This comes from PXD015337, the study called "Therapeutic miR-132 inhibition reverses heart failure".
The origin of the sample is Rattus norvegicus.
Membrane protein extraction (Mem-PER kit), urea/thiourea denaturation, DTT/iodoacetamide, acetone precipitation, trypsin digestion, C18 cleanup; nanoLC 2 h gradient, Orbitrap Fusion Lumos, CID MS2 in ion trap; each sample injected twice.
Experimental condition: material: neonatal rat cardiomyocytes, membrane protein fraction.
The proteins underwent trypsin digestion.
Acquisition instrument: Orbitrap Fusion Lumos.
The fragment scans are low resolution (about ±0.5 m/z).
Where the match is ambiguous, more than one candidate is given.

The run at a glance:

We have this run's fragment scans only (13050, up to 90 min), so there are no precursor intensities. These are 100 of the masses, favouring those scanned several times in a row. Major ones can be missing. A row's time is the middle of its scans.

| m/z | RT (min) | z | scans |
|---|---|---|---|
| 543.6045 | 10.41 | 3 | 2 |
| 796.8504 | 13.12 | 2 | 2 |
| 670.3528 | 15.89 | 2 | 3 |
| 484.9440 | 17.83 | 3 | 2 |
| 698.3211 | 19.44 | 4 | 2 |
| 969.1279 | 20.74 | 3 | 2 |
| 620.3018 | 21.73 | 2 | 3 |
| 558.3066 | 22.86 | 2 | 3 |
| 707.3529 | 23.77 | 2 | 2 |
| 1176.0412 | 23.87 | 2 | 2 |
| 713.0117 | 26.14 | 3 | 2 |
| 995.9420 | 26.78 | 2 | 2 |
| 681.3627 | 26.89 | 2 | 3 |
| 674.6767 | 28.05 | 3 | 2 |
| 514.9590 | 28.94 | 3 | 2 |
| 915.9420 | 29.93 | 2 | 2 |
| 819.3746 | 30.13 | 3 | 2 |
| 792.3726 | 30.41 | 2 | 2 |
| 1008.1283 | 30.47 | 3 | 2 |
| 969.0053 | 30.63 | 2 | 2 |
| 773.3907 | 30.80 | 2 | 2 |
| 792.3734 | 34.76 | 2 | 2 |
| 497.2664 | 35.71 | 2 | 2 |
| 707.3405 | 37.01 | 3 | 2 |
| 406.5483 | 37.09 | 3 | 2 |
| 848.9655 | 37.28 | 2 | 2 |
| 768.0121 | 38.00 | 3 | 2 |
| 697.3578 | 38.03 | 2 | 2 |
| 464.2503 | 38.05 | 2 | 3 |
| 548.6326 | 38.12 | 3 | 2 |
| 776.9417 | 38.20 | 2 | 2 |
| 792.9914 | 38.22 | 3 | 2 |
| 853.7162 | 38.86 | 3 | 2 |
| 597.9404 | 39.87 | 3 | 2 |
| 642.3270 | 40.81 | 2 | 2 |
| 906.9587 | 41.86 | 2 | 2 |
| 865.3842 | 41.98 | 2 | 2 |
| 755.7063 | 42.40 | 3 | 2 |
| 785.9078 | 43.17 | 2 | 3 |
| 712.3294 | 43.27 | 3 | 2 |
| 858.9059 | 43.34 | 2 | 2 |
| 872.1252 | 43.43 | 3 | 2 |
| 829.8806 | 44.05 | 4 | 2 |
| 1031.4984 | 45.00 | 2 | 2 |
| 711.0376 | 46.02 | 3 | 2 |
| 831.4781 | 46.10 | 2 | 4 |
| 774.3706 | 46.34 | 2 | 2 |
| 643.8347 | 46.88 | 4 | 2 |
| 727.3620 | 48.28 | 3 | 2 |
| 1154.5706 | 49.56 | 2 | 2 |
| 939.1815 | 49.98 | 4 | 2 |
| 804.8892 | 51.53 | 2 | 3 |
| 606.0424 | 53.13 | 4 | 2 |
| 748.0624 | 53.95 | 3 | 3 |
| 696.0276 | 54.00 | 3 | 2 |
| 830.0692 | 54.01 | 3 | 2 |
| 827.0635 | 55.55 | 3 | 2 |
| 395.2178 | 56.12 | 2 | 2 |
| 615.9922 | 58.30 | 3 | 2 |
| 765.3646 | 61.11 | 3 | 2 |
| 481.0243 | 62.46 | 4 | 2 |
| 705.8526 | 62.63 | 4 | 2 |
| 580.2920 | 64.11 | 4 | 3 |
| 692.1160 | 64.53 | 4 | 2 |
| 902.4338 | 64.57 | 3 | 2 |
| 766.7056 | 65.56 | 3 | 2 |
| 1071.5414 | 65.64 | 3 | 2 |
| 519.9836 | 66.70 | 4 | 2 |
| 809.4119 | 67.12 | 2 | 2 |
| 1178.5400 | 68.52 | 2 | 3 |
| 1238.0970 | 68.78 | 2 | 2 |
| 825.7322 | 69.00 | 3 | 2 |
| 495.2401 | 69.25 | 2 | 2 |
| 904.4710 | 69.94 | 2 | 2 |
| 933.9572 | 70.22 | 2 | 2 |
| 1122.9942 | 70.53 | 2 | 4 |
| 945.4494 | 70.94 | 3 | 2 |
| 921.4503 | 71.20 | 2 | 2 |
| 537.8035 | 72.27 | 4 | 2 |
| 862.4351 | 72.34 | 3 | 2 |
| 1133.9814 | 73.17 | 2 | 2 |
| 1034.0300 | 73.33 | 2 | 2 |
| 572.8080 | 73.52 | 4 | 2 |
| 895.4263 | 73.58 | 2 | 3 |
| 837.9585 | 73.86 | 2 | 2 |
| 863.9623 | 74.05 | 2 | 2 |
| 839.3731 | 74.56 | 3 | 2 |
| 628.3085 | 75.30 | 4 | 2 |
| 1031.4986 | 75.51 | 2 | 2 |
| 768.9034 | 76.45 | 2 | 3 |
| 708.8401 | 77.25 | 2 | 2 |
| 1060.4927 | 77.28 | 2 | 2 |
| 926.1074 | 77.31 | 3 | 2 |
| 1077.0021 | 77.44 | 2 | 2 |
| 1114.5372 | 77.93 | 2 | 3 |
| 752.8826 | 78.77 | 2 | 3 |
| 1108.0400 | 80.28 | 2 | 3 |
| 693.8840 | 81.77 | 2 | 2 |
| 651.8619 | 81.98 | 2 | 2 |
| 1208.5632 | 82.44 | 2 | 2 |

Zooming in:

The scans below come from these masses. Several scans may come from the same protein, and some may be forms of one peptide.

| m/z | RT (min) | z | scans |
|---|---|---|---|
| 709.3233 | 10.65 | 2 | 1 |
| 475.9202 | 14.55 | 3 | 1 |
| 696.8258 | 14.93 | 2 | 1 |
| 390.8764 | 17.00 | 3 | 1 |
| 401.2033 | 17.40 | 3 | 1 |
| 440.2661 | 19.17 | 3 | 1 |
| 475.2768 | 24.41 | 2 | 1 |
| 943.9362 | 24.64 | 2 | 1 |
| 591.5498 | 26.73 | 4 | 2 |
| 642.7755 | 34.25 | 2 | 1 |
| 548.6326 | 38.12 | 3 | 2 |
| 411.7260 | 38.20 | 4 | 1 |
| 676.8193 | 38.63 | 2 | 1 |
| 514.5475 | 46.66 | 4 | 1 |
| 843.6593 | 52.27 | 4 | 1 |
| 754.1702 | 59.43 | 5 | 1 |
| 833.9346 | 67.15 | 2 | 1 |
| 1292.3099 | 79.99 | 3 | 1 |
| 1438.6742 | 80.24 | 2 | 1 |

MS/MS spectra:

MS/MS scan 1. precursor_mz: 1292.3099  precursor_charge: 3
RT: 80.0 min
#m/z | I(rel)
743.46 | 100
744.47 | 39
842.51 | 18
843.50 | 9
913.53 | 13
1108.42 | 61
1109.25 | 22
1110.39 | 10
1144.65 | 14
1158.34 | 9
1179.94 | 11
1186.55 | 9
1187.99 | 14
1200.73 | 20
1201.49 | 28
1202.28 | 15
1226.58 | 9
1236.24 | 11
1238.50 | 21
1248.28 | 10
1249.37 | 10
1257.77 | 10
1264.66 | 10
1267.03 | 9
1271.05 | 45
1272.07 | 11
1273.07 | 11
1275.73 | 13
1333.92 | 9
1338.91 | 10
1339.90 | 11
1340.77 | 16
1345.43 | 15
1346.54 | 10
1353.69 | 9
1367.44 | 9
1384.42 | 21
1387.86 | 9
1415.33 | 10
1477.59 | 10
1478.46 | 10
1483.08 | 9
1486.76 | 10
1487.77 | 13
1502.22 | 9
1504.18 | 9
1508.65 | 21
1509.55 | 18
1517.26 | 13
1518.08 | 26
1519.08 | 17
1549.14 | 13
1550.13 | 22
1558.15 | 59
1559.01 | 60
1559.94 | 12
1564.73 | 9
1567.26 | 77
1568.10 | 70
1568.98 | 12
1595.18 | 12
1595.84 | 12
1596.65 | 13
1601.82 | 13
Annotation: y7 = 743.46, y8 +V = 842.51, y9 +A = 913.53, y12 +SEA = 1200.73, y23++ = 1248.28, y25++ +PP = 1345.43, b21++ = 1179.94, b29++ = 1567.26
Match: VTITLTDVNDNPPKFPQSVYQMSVSEAAVPGEEVGR 0.90

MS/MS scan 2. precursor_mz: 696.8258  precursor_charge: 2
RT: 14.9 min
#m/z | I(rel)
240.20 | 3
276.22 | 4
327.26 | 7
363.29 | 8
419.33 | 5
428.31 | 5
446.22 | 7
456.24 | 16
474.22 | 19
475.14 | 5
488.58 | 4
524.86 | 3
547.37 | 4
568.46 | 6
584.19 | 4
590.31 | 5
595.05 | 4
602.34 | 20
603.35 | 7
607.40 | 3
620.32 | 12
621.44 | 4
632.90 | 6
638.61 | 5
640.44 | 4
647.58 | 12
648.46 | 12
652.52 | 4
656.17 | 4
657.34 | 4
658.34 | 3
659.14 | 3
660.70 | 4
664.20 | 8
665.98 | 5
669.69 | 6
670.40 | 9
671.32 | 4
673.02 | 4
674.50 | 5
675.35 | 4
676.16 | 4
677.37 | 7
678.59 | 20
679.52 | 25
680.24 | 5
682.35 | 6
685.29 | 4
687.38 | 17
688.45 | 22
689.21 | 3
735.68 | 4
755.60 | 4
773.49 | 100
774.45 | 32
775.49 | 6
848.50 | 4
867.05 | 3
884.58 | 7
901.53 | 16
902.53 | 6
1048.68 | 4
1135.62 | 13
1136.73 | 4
Annotation: y4 = 419.33, y5 +Q = 547.37, y7 +PE = 773.49, y8 +Q = 901.53, y9 +F = 1048.68, y10 +S = 1135.62, b5 = 620.32, y8-NH3 = 884.58, b2-H2O = 240.20, b3-H2O = 327.26, b4-H2O = 474.22, b5-H2O = 602.34, b5 isotope = 621.44, y7 isotope = 774.45, y8 isotope = 902.53, y10 isotope = 1136.73
Match: EQSFQPEQNTGK 0.99

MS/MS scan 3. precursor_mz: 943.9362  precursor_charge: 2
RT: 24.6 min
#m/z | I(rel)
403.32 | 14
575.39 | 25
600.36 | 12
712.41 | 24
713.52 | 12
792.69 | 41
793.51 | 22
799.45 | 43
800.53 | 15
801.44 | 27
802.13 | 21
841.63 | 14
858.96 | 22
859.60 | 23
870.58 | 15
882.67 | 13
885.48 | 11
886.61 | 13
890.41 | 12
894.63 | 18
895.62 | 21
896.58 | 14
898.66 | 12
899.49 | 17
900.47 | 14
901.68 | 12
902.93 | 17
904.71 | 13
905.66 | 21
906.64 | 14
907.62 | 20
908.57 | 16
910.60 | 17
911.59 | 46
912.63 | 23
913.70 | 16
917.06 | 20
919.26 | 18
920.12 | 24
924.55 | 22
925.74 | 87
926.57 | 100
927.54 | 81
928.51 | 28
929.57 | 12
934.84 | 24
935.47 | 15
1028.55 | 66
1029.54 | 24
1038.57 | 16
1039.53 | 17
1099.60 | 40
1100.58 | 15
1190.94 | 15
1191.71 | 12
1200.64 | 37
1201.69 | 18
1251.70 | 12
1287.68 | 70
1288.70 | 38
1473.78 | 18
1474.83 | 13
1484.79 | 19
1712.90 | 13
Annotation: y3 +VER = 403.32, y5 +GD = 575.39, y6 +H = 712.41, y7 +S = 799.45, y8 +A = 870.58, y9 +G = 927.54, y10 +T = 1028.55, y11 +A = 1099.60, y12 +T = 1200.64, y13 +S = 1287.68, y14 +W = 1473.78, y15++ +Q = 801.44, y16++ +D = 858.96, b5 = 600.36, b8 +STA = 859.60, b15 = 1484.79, b17 +VE = 1712.90, b16++ or y15-H2O++ = 792.69, y6 isotope = 713.52, y7 isotope = 800.53, y9 isotope = 928.51, y10 isotope = 1029.54, y11 isotope = 1100.58, y12 isotope = 1201.69, y13 isotope = 1288.70, y14 isotope = 1474.83
Match: AVDQWSTATGASHGDVER 0.99

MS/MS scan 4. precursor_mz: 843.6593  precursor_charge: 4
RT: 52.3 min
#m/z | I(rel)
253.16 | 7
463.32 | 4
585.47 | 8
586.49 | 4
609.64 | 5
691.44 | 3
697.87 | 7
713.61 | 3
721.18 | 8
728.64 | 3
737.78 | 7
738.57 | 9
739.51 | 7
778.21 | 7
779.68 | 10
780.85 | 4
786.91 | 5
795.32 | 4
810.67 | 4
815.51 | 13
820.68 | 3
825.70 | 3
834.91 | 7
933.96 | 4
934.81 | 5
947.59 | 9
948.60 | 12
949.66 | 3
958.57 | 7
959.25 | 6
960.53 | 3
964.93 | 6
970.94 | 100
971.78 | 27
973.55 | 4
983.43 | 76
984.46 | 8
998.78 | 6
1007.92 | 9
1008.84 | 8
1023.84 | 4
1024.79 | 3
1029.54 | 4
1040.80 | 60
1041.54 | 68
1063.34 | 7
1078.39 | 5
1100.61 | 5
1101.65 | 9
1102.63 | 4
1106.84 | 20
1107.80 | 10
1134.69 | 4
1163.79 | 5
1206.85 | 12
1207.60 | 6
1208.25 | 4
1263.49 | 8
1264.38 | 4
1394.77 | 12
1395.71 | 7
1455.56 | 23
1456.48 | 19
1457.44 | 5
Annotation: y5 = 691.44, y15++ = 933.96, y18++ +SEE = 1106.84, y20++ +SI = 1206.85, y25++ = 1455.56, y25+++ = 970.94, y27+++ +PI = 1040.80, b2 +DH = 253.16, b4 +PI = 463.32, b9 = 960.53, b15++ = 834.91, b10-H2O = 1029.54
Match: DHPIPSTVISISEEYDDKQPLTSKEEEER 0.99

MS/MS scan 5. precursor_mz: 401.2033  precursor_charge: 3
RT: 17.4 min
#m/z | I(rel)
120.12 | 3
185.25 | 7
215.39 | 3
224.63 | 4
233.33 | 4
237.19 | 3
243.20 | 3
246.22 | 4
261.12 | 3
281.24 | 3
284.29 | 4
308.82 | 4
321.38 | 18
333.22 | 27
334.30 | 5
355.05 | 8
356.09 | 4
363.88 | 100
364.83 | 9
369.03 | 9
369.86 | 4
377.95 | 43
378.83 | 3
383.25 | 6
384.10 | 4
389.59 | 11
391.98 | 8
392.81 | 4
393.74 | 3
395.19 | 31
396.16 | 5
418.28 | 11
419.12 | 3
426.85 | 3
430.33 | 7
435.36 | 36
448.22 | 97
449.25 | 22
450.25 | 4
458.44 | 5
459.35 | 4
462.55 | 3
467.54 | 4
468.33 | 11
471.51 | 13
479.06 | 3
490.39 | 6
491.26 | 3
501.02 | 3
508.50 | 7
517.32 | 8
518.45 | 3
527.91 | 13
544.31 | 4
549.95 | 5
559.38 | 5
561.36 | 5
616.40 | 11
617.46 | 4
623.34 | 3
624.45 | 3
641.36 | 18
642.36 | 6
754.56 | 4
Annotation: y2 +AR = 246.22, y3 +S = 333.22, y4 +D = 448.22, y5 +I = 561.36, y5++ = 281.24, y8++ +HQD = 471.51, y9++ +L = 527.91, b2 +FL = 261.12, b5 +HQD = 641.36, b5++ = 321.38, b6 +I = 754.56, b6++ = 377.95, b7++ +D = 435.36, b2-H2O = 243.20, prec-H2O+++ = 395.19, y4 isotope = 449.25, b5 isotope = 642.36
Match: FLHQDIDSAR 0.99

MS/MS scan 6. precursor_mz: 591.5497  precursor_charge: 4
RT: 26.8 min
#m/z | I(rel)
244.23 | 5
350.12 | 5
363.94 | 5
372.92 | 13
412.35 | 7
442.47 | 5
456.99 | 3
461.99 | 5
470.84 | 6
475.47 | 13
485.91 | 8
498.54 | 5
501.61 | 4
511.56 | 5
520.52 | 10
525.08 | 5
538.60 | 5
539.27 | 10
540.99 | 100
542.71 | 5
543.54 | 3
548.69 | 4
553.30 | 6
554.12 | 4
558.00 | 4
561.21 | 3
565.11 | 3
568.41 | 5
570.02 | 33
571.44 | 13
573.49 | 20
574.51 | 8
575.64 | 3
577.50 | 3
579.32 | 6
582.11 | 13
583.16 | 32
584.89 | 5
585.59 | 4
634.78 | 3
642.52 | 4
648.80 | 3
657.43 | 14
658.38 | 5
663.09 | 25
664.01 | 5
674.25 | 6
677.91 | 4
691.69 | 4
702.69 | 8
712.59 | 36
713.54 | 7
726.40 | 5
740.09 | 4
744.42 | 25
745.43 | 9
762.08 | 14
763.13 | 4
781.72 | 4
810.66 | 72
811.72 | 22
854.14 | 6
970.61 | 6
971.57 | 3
Annotation: y9++ = 583.16, y10++ +C[Carbamidomethyl] = 663.09, y11++ +V = 712.59, y11+++ = 475.47, y12++ +V = 762.08, y13++ +P = 810.66, y13+++ = 540.99, y14++ +S = 854.14, y14+++ = 570.02, b7 = 657.43, b8 +S = 744.42, b8++ = 372.92, b10++ +PV = 470.84, b11++ +V = 520.52, b8-H2O = 726.40, b7 isotope = 658.38, b8 isotope = 745.43
Match: KSVSPSASPVVC[Carbamidomethyl]YQANRDELR 0.90

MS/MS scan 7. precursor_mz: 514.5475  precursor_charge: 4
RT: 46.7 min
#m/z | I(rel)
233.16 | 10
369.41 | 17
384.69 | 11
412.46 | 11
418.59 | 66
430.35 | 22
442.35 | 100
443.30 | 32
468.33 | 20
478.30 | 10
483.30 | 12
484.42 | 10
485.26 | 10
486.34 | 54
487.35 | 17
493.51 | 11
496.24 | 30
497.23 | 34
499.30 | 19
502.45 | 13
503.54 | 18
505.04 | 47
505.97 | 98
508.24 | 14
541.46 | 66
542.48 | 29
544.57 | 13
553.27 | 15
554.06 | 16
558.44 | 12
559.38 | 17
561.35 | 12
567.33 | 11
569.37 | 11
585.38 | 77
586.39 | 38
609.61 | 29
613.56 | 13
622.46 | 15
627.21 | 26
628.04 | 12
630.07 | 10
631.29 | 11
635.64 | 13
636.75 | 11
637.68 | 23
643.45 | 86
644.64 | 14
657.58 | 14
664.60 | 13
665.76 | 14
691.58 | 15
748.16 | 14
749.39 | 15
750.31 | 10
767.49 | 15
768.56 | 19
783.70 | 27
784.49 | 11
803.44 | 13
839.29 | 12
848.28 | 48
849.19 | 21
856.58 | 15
Annotation: y4 = 430.35, y5 +K = 558.44, y7 +PL = 768.56, y10++ +HTV = 553.27, y11++ +F = 627.21, y11+++ = 418.59, y12++ +E = 691.58, y13++ +L = 748.16, y14++ +A = 783.70, y15++ +E = 848.28, y17+++ +TM = 643.45, b5 = 561.35, b7 +LE = 803.44, b13++ = 749.39, b9++ or y10-H2O++ = 544.57
Match: KTMEALEFHTVPLKVLAK 0.99

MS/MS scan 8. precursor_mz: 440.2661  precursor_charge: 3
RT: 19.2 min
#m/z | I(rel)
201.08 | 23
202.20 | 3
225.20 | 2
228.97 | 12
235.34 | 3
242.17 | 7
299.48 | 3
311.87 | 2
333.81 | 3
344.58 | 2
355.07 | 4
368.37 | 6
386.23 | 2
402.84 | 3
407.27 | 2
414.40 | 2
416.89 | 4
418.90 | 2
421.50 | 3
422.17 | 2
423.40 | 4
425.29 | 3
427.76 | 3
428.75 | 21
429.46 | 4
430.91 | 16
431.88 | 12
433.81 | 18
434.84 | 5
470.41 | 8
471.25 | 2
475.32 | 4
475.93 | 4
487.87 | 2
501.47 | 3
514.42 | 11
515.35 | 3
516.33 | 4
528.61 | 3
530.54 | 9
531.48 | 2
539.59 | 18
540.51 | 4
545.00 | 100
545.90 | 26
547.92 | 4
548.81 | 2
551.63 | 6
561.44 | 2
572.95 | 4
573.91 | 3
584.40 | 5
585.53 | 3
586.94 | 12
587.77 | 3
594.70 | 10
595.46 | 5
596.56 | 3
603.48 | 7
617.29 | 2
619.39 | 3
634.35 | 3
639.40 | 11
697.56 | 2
Annotation: y4 = 470.41, y5 +N = 584.40, y6 +L = 697.56, y9++ +KHD = 539.59, b10++ = 586.94, b9++ or y9-H2O++ = 530.54, y4 isotope = 471.25
Match: LQKHDLNPLIK 0.99

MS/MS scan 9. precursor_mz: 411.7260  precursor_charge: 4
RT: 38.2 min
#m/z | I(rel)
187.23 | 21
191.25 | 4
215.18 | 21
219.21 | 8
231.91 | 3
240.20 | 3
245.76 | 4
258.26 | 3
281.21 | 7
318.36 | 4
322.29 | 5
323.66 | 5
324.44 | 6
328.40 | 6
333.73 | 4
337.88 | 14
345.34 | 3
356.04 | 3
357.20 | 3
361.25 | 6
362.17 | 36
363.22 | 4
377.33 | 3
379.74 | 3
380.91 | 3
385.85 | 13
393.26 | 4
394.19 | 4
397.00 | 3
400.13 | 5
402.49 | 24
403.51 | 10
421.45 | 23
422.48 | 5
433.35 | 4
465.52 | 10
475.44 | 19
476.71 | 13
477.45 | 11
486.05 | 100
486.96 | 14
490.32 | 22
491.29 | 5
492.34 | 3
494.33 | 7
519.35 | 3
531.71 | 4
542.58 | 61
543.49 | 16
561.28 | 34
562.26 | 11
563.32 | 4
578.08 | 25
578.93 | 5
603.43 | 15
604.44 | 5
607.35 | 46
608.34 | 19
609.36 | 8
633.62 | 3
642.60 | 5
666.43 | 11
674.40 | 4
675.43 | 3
Relative to scan 7, this peptide measures about 411.29 Da lighter. Recurring here: that scan's b5. Shifted by that mass, divided by the ion's charge: that scan's y7 to 357.20 (y3 here), y11++ to 421.45 (y7++ here), y12++ to 486.05 (y8++ here), y13++ to 542.58 (y9++ here), y14++ to 578.08 (y10++ here).
Annotation: y3 +PLK = 357.20, y7++ = 421.45, y8++ +E = 486.05, y9++ +L = 542.58, y9+++ = 362.17, y10++ +A = 578.08, y10+++ = 385.85, b3 +KTM = 361.25, b4 +E = 490.32, b5 +A = 561.28, b6 +L = 674.40, b6++ = 337.88, b7++ +E = 402.49, b4 isotope = 491.29, b5 isotope = 562.26
Match: KTMEALEFHTVPLK 0.99

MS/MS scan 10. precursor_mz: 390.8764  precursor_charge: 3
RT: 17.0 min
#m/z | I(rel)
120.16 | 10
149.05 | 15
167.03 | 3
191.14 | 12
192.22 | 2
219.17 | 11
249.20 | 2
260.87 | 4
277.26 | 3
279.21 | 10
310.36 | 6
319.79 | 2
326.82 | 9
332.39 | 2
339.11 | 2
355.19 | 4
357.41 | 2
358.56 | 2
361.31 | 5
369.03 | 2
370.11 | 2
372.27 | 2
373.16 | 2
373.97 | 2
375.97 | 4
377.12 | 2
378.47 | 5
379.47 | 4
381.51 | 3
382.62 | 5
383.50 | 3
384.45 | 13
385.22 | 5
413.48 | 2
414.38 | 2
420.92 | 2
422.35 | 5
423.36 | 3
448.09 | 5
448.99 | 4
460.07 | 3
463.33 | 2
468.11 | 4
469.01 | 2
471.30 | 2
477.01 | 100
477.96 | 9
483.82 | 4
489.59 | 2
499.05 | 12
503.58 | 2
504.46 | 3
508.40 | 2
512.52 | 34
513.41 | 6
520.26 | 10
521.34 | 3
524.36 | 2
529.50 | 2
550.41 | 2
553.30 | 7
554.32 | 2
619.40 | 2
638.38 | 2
Annotation: y3 +LTK = 361.31, y4 +Y = 524.36, y5 +N = 638.38, y5++ = 319.79, y8++ +GEK = 477.01, y9++ +A = 512.52, b2 +FA = 219.17, a2 = 191.14, imm(F) = 120.16
Match: FAGEKNYLTK 0.99

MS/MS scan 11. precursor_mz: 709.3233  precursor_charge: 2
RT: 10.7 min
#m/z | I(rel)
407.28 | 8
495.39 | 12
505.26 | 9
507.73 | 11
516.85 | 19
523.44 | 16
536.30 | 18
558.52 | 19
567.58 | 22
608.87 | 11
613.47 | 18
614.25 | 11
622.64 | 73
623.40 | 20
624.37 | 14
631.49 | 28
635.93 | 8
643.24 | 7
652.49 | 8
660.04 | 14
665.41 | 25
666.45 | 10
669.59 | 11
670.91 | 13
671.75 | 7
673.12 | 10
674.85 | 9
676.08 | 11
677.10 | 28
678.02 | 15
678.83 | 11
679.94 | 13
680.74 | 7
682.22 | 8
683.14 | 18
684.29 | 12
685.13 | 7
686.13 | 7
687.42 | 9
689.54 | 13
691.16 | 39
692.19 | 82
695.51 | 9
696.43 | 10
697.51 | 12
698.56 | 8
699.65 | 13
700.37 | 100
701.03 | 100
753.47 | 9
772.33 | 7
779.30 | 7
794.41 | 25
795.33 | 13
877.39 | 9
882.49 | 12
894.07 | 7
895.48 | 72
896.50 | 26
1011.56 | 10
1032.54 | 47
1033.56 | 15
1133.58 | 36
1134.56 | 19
Annotation: y3 +MTR = 407.28, y4 +E = 536.30, y5 +E = 665.41, y6 +E = 794.41, y7 +T = 895.48, y8 +H = 1032.54, y8++ = 516.85, y9 +T = 1133.58, y9++ = 567.58, y10++ +Q = 631.49, b5 = 523.44, b7 +TE = 753.47, b8 +E = 882.49, b9 +E = 1011.56, b5-H2O = 505.26, a5 = 495.39, b11++ or y10-H2O++ = 622.64, prec-H2O++ = 700.37, y5 isotope = 666.45, y6 isotope = 795.33, y7 isotope = 896.50, y8 isotope = 1033.56, y9 isotope = 1134.56
Match: GVQTHTEEEMTR 0.99

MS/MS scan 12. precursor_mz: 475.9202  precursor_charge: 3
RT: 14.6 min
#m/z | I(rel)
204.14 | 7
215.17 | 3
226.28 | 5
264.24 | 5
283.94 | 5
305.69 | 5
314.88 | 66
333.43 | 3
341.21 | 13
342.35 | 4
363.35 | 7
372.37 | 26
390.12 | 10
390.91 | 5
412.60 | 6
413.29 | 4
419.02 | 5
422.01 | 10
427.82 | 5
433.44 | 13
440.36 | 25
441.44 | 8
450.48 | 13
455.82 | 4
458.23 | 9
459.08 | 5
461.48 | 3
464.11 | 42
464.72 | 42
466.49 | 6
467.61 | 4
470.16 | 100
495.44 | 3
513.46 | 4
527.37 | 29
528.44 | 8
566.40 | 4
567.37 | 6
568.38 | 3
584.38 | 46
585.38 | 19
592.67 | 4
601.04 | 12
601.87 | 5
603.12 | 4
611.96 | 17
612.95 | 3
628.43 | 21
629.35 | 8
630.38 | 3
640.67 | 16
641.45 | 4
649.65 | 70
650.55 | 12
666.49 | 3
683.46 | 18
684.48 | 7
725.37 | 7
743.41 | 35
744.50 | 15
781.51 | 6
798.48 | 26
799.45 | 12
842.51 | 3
Annotation: y2 +GK = 204.14, y3 +H = 341.21, y4 +V = 440.36, y5 +S = 527.37, y5++ = 264.24, y6 +T = 628.43, y6++ = 314.88, y7 +D = 743.41, y7++ = 372.37, y8 +V = 842.51, y8++ = 422.01, y11++ +WTA = 601.04, y12++ +P = 649.65, y12+++ = 433.44, b2 +KP = 226.28, b4 +WT = 513.46, b5 +A = 584.38, b6 +V = 683.46, b7 +D = 798.48, b8++ +T = 450.48, b11++ +SVH = 611.96, b5-H2O = 566.40, b5-NH3 = 567.37, b12++ or y12-H2O++ = 640.67, prec-H2O+++ = 470.16, y4 isotope = 441.44, y5 isotope = 528.44, b5 isotope = 585.38, y6 isotope = 629.35, b6 isotope = 684.48, y7 isotope = 744.50, b7 isotope = 799.45
Match: KPWTAVDTSVHGK 0.99

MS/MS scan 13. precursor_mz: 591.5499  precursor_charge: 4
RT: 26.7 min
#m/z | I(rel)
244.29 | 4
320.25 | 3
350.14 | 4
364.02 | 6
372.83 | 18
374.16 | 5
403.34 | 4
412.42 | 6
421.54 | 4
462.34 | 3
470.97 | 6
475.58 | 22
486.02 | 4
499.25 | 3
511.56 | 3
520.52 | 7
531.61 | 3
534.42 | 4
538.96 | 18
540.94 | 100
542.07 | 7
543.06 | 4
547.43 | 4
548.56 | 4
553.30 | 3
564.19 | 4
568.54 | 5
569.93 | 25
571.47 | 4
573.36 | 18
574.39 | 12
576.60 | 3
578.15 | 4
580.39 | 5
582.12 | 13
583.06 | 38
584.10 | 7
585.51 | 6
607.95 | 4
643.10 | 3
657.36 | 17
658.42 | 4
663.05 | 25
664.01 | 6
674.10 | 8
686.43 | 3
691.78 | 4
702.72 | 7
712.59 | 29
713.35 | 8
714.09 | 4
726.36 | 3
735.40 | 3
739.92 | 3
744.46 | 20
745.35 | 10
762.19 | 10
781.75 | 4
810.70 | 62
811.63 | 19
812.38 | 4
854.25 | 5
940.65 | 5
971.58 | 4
The same precursor as scan 6 and at about the same time. The peaks in common include scan 6's y9++, y10++, y11++, y11+++, y12++, y13++, y13+++ and y14+++.
Annotation: y9++ = 583.06, y10++ +C[Carbamidomethyl] = 663.05, y11++ +V = 712.59, y11+++ = 475.58, y12++ +V = 762.19, y13++ +P = 810.70, y13+++ = 540.94, y14+++ +S = 569.93, b5 = 499.25, b7 +SA = 657.36, b8 +S = 744.46, b8++ = 372.83, b10 +PV = 940.65, b8-H2O = 726.36, b7 isotope = 658.42, b8 isotope = 745.35
Match: KSVSPSASPVVC[Carbamidomethyl]YQANRDELR 0.90

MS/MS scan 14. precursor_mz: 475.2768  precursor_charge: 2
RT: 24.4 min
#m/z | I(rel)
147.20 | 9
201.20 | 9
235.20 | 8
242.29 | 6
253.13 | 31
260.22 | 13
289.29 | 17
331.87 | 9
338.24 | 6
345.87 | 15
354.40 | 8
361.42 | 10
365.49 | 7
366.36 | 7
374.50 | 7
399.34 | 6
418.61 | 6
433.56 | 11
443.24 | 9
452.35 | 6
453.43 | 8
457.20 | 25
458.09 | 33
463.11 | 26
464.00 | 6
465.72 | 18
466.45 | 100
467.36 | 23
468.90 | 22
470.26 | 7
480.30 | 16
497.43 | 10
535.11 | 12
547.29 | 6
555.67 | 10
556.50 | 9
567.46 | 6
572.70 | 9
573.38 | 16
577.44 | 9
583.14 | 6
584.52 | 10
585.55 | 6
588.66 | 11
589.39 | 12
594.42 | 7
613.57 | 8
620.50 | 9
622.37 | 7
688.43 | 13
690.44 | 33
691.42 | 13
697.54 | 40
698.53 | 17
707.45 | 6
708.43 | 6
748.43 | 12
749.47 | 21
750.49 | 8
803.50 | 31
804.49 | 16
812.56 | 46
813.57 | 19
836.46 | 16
Relative to scan 8, the neutral mass is about 369.24 Da lighter. The peaks in common include that scan's y4, y5 and y6.
Annotation: y1 +K = 147.20, y2 +I = 260.22, y4 +PL = 470.26, y5 +N = 584.52, y6 +L = 697.54, y7 +D = 812.56, b2 +HD = 253.13, b3 +L = 366.36, b4 +N = 480.30, b5 +P = 577.44, b6 +L = 690.44, b6++ = 345.87, b7 +I = 803.50, y2-H2O = 242.29, y4-NH3 = 453.43, y5-NH3 = 567.46, b2-H2O = 235.20, a3 = 338.24, prec-H2O++ = 466.45, b6 isotope = 691.42, y6 isotope = 698.53, b7 isotope = 804.49, y7 isotope = 813.57
Match: HDLNPLIK 0.99

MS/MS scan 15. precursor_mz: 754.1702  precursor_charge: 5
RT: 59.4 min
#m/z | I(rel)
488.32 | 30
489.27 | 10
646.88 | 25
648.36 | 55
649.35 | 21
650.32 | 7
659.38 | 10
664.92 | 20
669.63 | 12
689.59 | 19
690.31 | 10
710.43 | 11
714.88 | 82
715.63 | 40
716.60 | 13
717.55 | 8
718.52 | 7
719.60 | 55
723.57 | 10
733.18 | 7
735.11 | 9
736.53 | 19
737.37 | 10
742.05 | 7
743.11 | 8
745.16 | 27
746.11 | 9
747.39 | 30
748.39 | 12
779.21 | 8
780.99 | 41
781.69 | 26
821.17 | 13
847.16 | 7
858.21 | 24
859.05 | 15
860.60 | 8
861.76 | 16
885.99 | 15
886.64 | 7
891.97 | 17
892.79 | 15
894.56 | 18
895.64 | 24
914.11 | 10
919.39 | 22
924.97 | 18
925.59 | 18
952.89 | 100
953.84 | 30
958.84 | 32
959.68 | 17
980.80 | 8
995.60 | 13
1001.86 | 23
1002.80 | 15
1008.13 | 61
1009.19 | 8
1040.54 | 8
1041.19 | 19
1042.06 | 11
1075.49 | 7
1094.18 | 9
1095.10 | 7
Annotation: y4 = 488.32, y5 +C[Carbamidomethyl] = 648.36, y6 +V = 747.39, y7 +F = 894.56, y8 +T = 995.60, b18++ = 1040.54, y4 isotope = 489.27, y5 isotope = 649.35, y6 isotope = 748.39
Match: LVLTYVKEEGEKPDFC[Carbamidomethyl]NGHSPAVTVTFVC[Carbamidomethyl]PSER as its M+1 isotope 0.55; LVLTYVKEEGEKPDFC[Carbamidomethyl]N[Deamidated]GHSPAVTVTFVC[Carbamidomethyl]PSER 0.35

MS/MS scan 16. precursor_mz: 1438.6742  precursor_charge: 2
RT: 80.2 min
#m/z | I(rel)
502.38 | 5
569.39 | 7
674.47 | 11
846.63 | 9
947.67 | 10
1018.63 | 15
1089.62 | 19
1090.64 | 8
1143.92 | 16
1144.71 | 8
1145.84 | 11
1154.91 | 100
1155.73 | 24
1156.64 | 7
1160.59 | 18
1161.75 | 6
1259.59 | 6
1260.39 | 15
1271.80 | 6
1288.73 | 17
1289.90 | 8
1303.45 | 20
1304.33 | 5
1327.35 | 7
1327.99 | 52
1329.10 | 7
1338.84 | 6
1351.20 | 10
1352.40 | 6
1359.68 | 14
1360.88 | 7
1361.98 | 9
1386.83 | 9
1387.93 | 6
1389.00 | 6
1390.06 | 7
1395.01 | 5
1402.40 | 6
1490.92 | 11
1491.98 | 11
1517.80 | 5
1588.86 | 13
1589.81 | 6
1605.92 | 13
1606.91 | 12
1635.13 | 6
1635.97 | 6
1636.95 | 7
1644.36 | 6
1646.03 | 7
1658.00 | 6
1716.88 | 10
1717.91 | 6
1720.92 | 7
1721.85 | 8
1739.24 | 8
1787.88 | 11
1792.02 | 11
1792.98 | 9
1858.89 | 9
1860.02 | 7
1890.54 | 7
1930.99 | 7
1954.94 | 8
Annotation: y4 = 502.38, y6 +GD = 674.47, y8 +GD = 846.63, y9 +T = 947.67, y10 +A = 1018.63, y11 +A = 1089.62, y12 +A = 1160.59, y14 +GA = 1288.73, y15 +A = 1359.68, y16 +M = 1490.92, y17 +D = 1605.92, y18 +D = 1720.92, y19 +A = 1792.02, y20 +Y = 1954.94, y25++ = 1154.91, y28++ +SPI = 1303.45, b6 = 569.39, b15 = 1386.83, b16 +M = 1517.80, b17 +A = 1588.86, b18 +G = 1646.03, b19 +A = 1716.88, b20 +A = 1787.88, b21 +A = 1858.89, y25-H2O++ = 1145.84, y11 isotope = 1090.64, y12 isotope = 1161.75, y14 isotope = 1289.90, b15 isotope = 1387.93, y16 isotope = 1491.98, b17 isotope = 1589.81, y17 isotope = 1606.91, b19 isotope = 1717.91, y18 isotope = 1721.85, y19 isotope = 1792.98, b21 isotope = 1860.02
Match: VGDSPIPGAGAYADDMAGAAAATGDGDTLLR 0.99

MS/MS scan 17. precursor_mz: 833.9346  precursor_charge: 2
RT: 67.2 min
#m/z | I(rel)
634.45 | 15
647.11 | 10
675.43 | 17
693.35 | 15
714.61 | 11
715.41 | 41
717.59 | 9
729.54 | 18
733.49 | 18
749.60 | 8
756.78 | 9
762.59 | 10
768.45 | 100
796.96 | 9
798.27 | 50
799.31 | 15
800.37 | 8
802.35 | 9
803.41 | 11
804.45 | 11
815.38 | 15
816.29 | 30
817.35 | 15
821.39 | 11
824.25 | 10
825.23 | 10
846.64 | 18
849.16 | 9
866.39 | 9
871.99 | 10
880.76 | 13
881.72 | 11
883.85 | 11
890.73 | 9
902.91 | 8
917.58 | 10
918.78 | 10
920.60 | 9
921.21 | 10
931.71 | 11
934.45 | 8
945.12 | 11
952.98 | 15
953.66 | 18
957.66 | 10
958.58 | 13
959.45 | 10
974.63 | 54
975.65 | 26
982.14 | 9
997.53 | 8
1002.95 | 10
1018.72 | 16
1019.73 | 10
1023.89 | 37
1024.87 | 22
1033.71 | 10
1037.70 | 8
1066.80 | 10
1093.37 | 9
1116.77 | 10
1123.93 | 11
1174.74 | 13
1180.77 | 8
Annotation: y6 = 634.45, y7 +V = 733.49, y8 +L = 846.64, y9 +A = 917.58, y10 +G = 974.63, y12 +SI = 1174.74, b6 = 693.35, b8 +GA = 821.39, b9 +L = 934.45, b6-H2O = 675.43, b8-H2O = 803.41, prec-H2O++ = 825.23, y10 isotope = 975.65
Match: EYAESIGALVVETSAK 0.90

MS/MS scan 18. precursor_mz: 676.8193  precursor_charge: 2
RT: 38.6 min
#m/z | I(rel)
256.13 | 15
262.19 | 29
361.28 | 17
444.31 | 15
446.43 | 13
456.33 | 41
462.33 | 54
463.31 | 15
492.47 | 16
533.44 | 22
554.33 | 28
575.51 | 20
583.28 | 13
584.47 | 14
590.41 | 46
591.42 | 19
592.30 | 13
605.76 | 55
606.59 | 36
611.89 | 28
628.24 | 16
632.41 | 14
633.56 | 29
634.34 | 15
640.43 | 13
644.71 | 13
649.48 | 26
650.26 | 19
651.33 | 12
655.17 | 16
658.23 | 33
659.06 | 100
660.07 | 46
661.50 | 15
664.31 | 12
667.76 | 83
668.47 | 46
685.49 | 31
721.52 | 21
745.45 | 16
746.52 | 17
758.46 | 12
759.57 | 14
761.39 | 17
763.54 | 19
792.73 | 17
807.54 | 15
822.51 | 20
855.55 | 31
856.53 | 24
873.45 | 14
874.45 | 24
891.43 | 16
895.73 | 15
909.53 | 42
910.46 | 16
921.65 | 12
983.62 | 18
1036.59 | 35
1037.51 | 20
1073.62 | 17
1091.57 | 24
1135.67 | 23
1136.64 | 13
Annotation: y2 +SR = 262.19, y3 +V = 361.28, y4 +T = 462.33, y5 +L = 575.51, y7 +MT = 807.54, y8 +N = 921.65, y9 +D = 1036.59, y10 +V = 1135.67, b8 = 891.43, b10 +TV = 1091.57, y4-H2O = 444.31, b7-NH3 = 761.39, b8-H2O = 873.45, b8-NH3 = 874.45, b10-H2O = 1073.62, prec-H2O++ = 667.76, y4 isotope = 463.31, y9 isotope = 1037.51, y10 isotope = 1136.64
Match: GC[Carbamidomethyl]VDNMTLTVSR 0.99

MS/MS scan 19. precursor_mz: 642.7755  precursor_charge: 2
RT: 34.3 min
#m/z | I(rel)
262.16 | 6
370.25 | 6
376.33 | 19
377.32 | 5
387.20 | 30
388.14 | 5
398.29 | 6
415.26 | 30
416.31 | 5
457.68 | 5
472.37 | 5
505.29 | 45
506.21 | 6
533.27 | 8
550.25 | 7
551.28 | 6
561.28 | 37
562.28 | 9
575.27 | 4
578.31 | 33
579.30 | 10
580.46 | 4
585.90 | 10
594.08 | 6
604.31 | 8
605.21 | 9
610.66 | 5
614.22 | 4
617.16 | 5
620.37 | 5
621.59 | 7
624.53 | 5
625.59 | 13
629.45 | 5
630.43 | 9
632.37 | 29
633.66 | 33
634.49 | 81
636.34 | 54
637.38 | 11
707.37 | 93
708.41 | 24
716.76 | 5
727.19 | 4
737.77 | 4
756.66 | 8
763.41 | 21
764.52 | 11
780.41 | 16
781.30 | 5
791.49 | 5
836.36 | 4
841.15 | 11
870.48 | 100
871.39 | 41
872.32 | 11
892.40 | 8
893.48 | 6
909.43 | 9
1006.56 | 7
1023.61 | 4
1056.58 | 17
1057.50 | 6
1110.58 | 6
Annotation: y2 +SR = 262.16, y3 +N = 376.33, y4 +E = 505.29, y5 +M = 636.34, y6 +A = 707.37, y7 +Y = 870.48, y8 +W = 1056.58, y9++ +N = 585.90, b4 = 415.26, b5 +Y = 578.31, b7 +AM = 780.41, b8 +E = 909.43, b9 +N = 1023.61, b10 +S = 1110.58, b4-NH3 = 398.29, b5-NH3 = 561.28, b6-NH3 = 632.37, b7-NH3 = 763.41, b8-NH3 = 892.40, b9-NH3 = 1006.56, prec-H2O++ = 633.66, y3 isotope = 377.32, b4 isotope = 416.31, y4 isotope = 506.21, b5-NH3 isotope = 562.28, b5 isotope = 579.30, y5 isotope = 637.38, y6 isotope = 708.41, b7-NH3 isotope = 764.52, b7 isotope = 781.30, y7 isotope = 871.39, b8-NH3 isotope = 893.48, y8 isotope = 1057.50
Match: GGNWYAMENSR 0.99

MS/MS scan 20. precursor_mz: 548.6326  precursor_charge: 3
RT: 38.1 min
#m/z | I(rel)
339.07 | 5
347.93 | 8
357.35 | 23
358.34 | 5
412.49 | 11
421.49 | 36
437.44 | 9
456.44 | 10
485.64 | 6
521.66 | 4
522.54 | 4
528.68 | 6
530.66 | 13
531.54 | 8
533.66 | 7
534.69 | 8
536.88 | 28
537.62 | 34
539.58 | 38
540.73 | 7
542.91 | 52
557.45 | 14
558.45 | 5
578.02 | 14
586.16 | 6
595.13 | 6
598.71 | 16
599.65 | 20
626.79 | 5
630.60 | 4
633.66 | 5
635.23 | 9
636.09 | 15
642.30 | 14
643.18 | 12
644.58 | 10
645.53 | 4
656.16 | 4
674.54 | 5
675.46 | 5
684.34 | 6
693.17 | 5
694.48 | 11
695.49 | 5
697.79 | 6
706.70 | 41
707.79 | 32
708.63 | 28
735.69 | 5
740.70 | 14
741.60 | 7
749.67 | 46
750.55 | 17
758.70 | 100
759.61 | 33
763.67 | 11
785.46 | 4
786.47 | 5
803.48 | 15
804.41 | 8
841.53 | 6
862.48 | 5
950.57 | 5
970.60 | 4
The same neutral mass as scan 9, at another charge and at about the same time. Shared peaks include scan 9's b6, y3, y7++ and y10++.
Annotation: y3 +PLK = 357.35, y4 +V = 456.44, y5 +T = 557.45, y6 +H = 694.48, y6++ = 347.93, y7 +F = 841.53, y7++ = 421.49, y8 +E = 970.60, y10++ +AL = 578.02, y11++ +E = 642.30, y13++ +TM = 758.70, b6 = 674.54, b7 +E = 803.48, b8 +F = 950.57, b11++ +HTV = 644.58, b13++ +PL = 749.67, y7-H2O++ = 412.49, b7-H2O = 785.46, b13-H2O++ = 740.70, y3 isotope = 358.34, y5 isotope = 558.45, y6 isotope = 695.49, b7 isotope = 804.41
Match: KTMEALEFHTVPLK 0.99

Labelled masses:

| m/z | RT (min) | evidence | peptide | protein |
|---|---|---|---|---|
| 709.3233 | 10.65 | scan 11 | GVQTHTEEEMTR | Fstl1 |
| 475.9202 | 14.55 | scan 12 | KPWTAVDTSVHGK | Igf2r |
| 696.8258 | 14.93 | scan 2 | EQSFQPEQNTGK | Wdr18 |
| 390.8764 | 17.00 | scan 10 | FAGEKNYLTK | S100a10 |
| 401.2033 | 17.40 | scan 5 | FLHQDIDSAR | Igf2r |
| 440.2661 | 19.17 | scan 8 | LQKHDLNPLIK | Igf2r |
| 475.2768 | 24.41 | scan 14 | HDLNPLIK | Igf2r |
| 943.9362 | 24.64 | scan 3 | AVDQWSTATGASHGDVER | Lgals3bp |
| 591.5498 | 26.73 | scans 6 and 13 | KSVSPSASPVVC[Carbamidomethyl]YQANRDELR | Fstl1 |
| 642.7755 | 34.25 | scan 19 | GGNWYAMENSR | Igf2r |
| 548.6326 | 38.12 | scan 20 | KTMEALEFHTVPLK | Lgals3bp |
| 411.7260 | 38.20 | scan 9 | KTMEALEFHTVPLK | Lgals3bp |
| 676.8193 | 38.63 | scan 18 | GC[Carbamidomethyl]VDNMTLTVSR | Pdlim1 |
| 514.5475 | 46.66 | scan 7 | KTMEALEFHTVPLKVLAK | Lgals3bp |
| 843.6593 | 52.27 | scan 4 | DHPIPSTVISISEEYDDKQPLTSKEEEER | Slc8a1 |
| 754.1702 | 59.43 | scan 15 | LVLTYVKEEGEKPDFC[Carbamidomethyl]NGHSPAVTVTFVC[Carbamidomethyl]PSER as its M+1 isotope (uncertain) | Igf2r |
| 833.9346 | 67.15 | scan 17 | EYAESIGALVVETSAK | Rab31 |
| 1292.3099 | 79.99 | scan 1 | VTITLTDVNDNPPKFPQSVYQMSVSEAAVPGEEVGR | Cdh11 |
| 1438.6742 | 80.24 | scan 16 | VGDSPIPGAGAYADDMAGAAAATGDGDTLLR | Aga |

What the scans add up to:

- Scans 3, 7, 9 and 20: 3 peptides of Galectin-3-binding protein (Lgals3bp, O70513). These scans cover residues 324-341 and 376-393 of its 574 residues.
- Scans 5, 8, 12, 14, 15 and 19: 6 peptides of Cation-independent mannose-6-phosphate receptor (Igf2r, G3V824). These scans cover residues 174-184, 253-285, 783-793, 1044-1053 and 1095-1107 of its 2481 residues.
- Scans 6, 11 and 13: 2 peptides of Follistatin-related protein 1 (Fstl1, Q62632). These scans cover residues 100-120 and 272-283 of its 306 residues.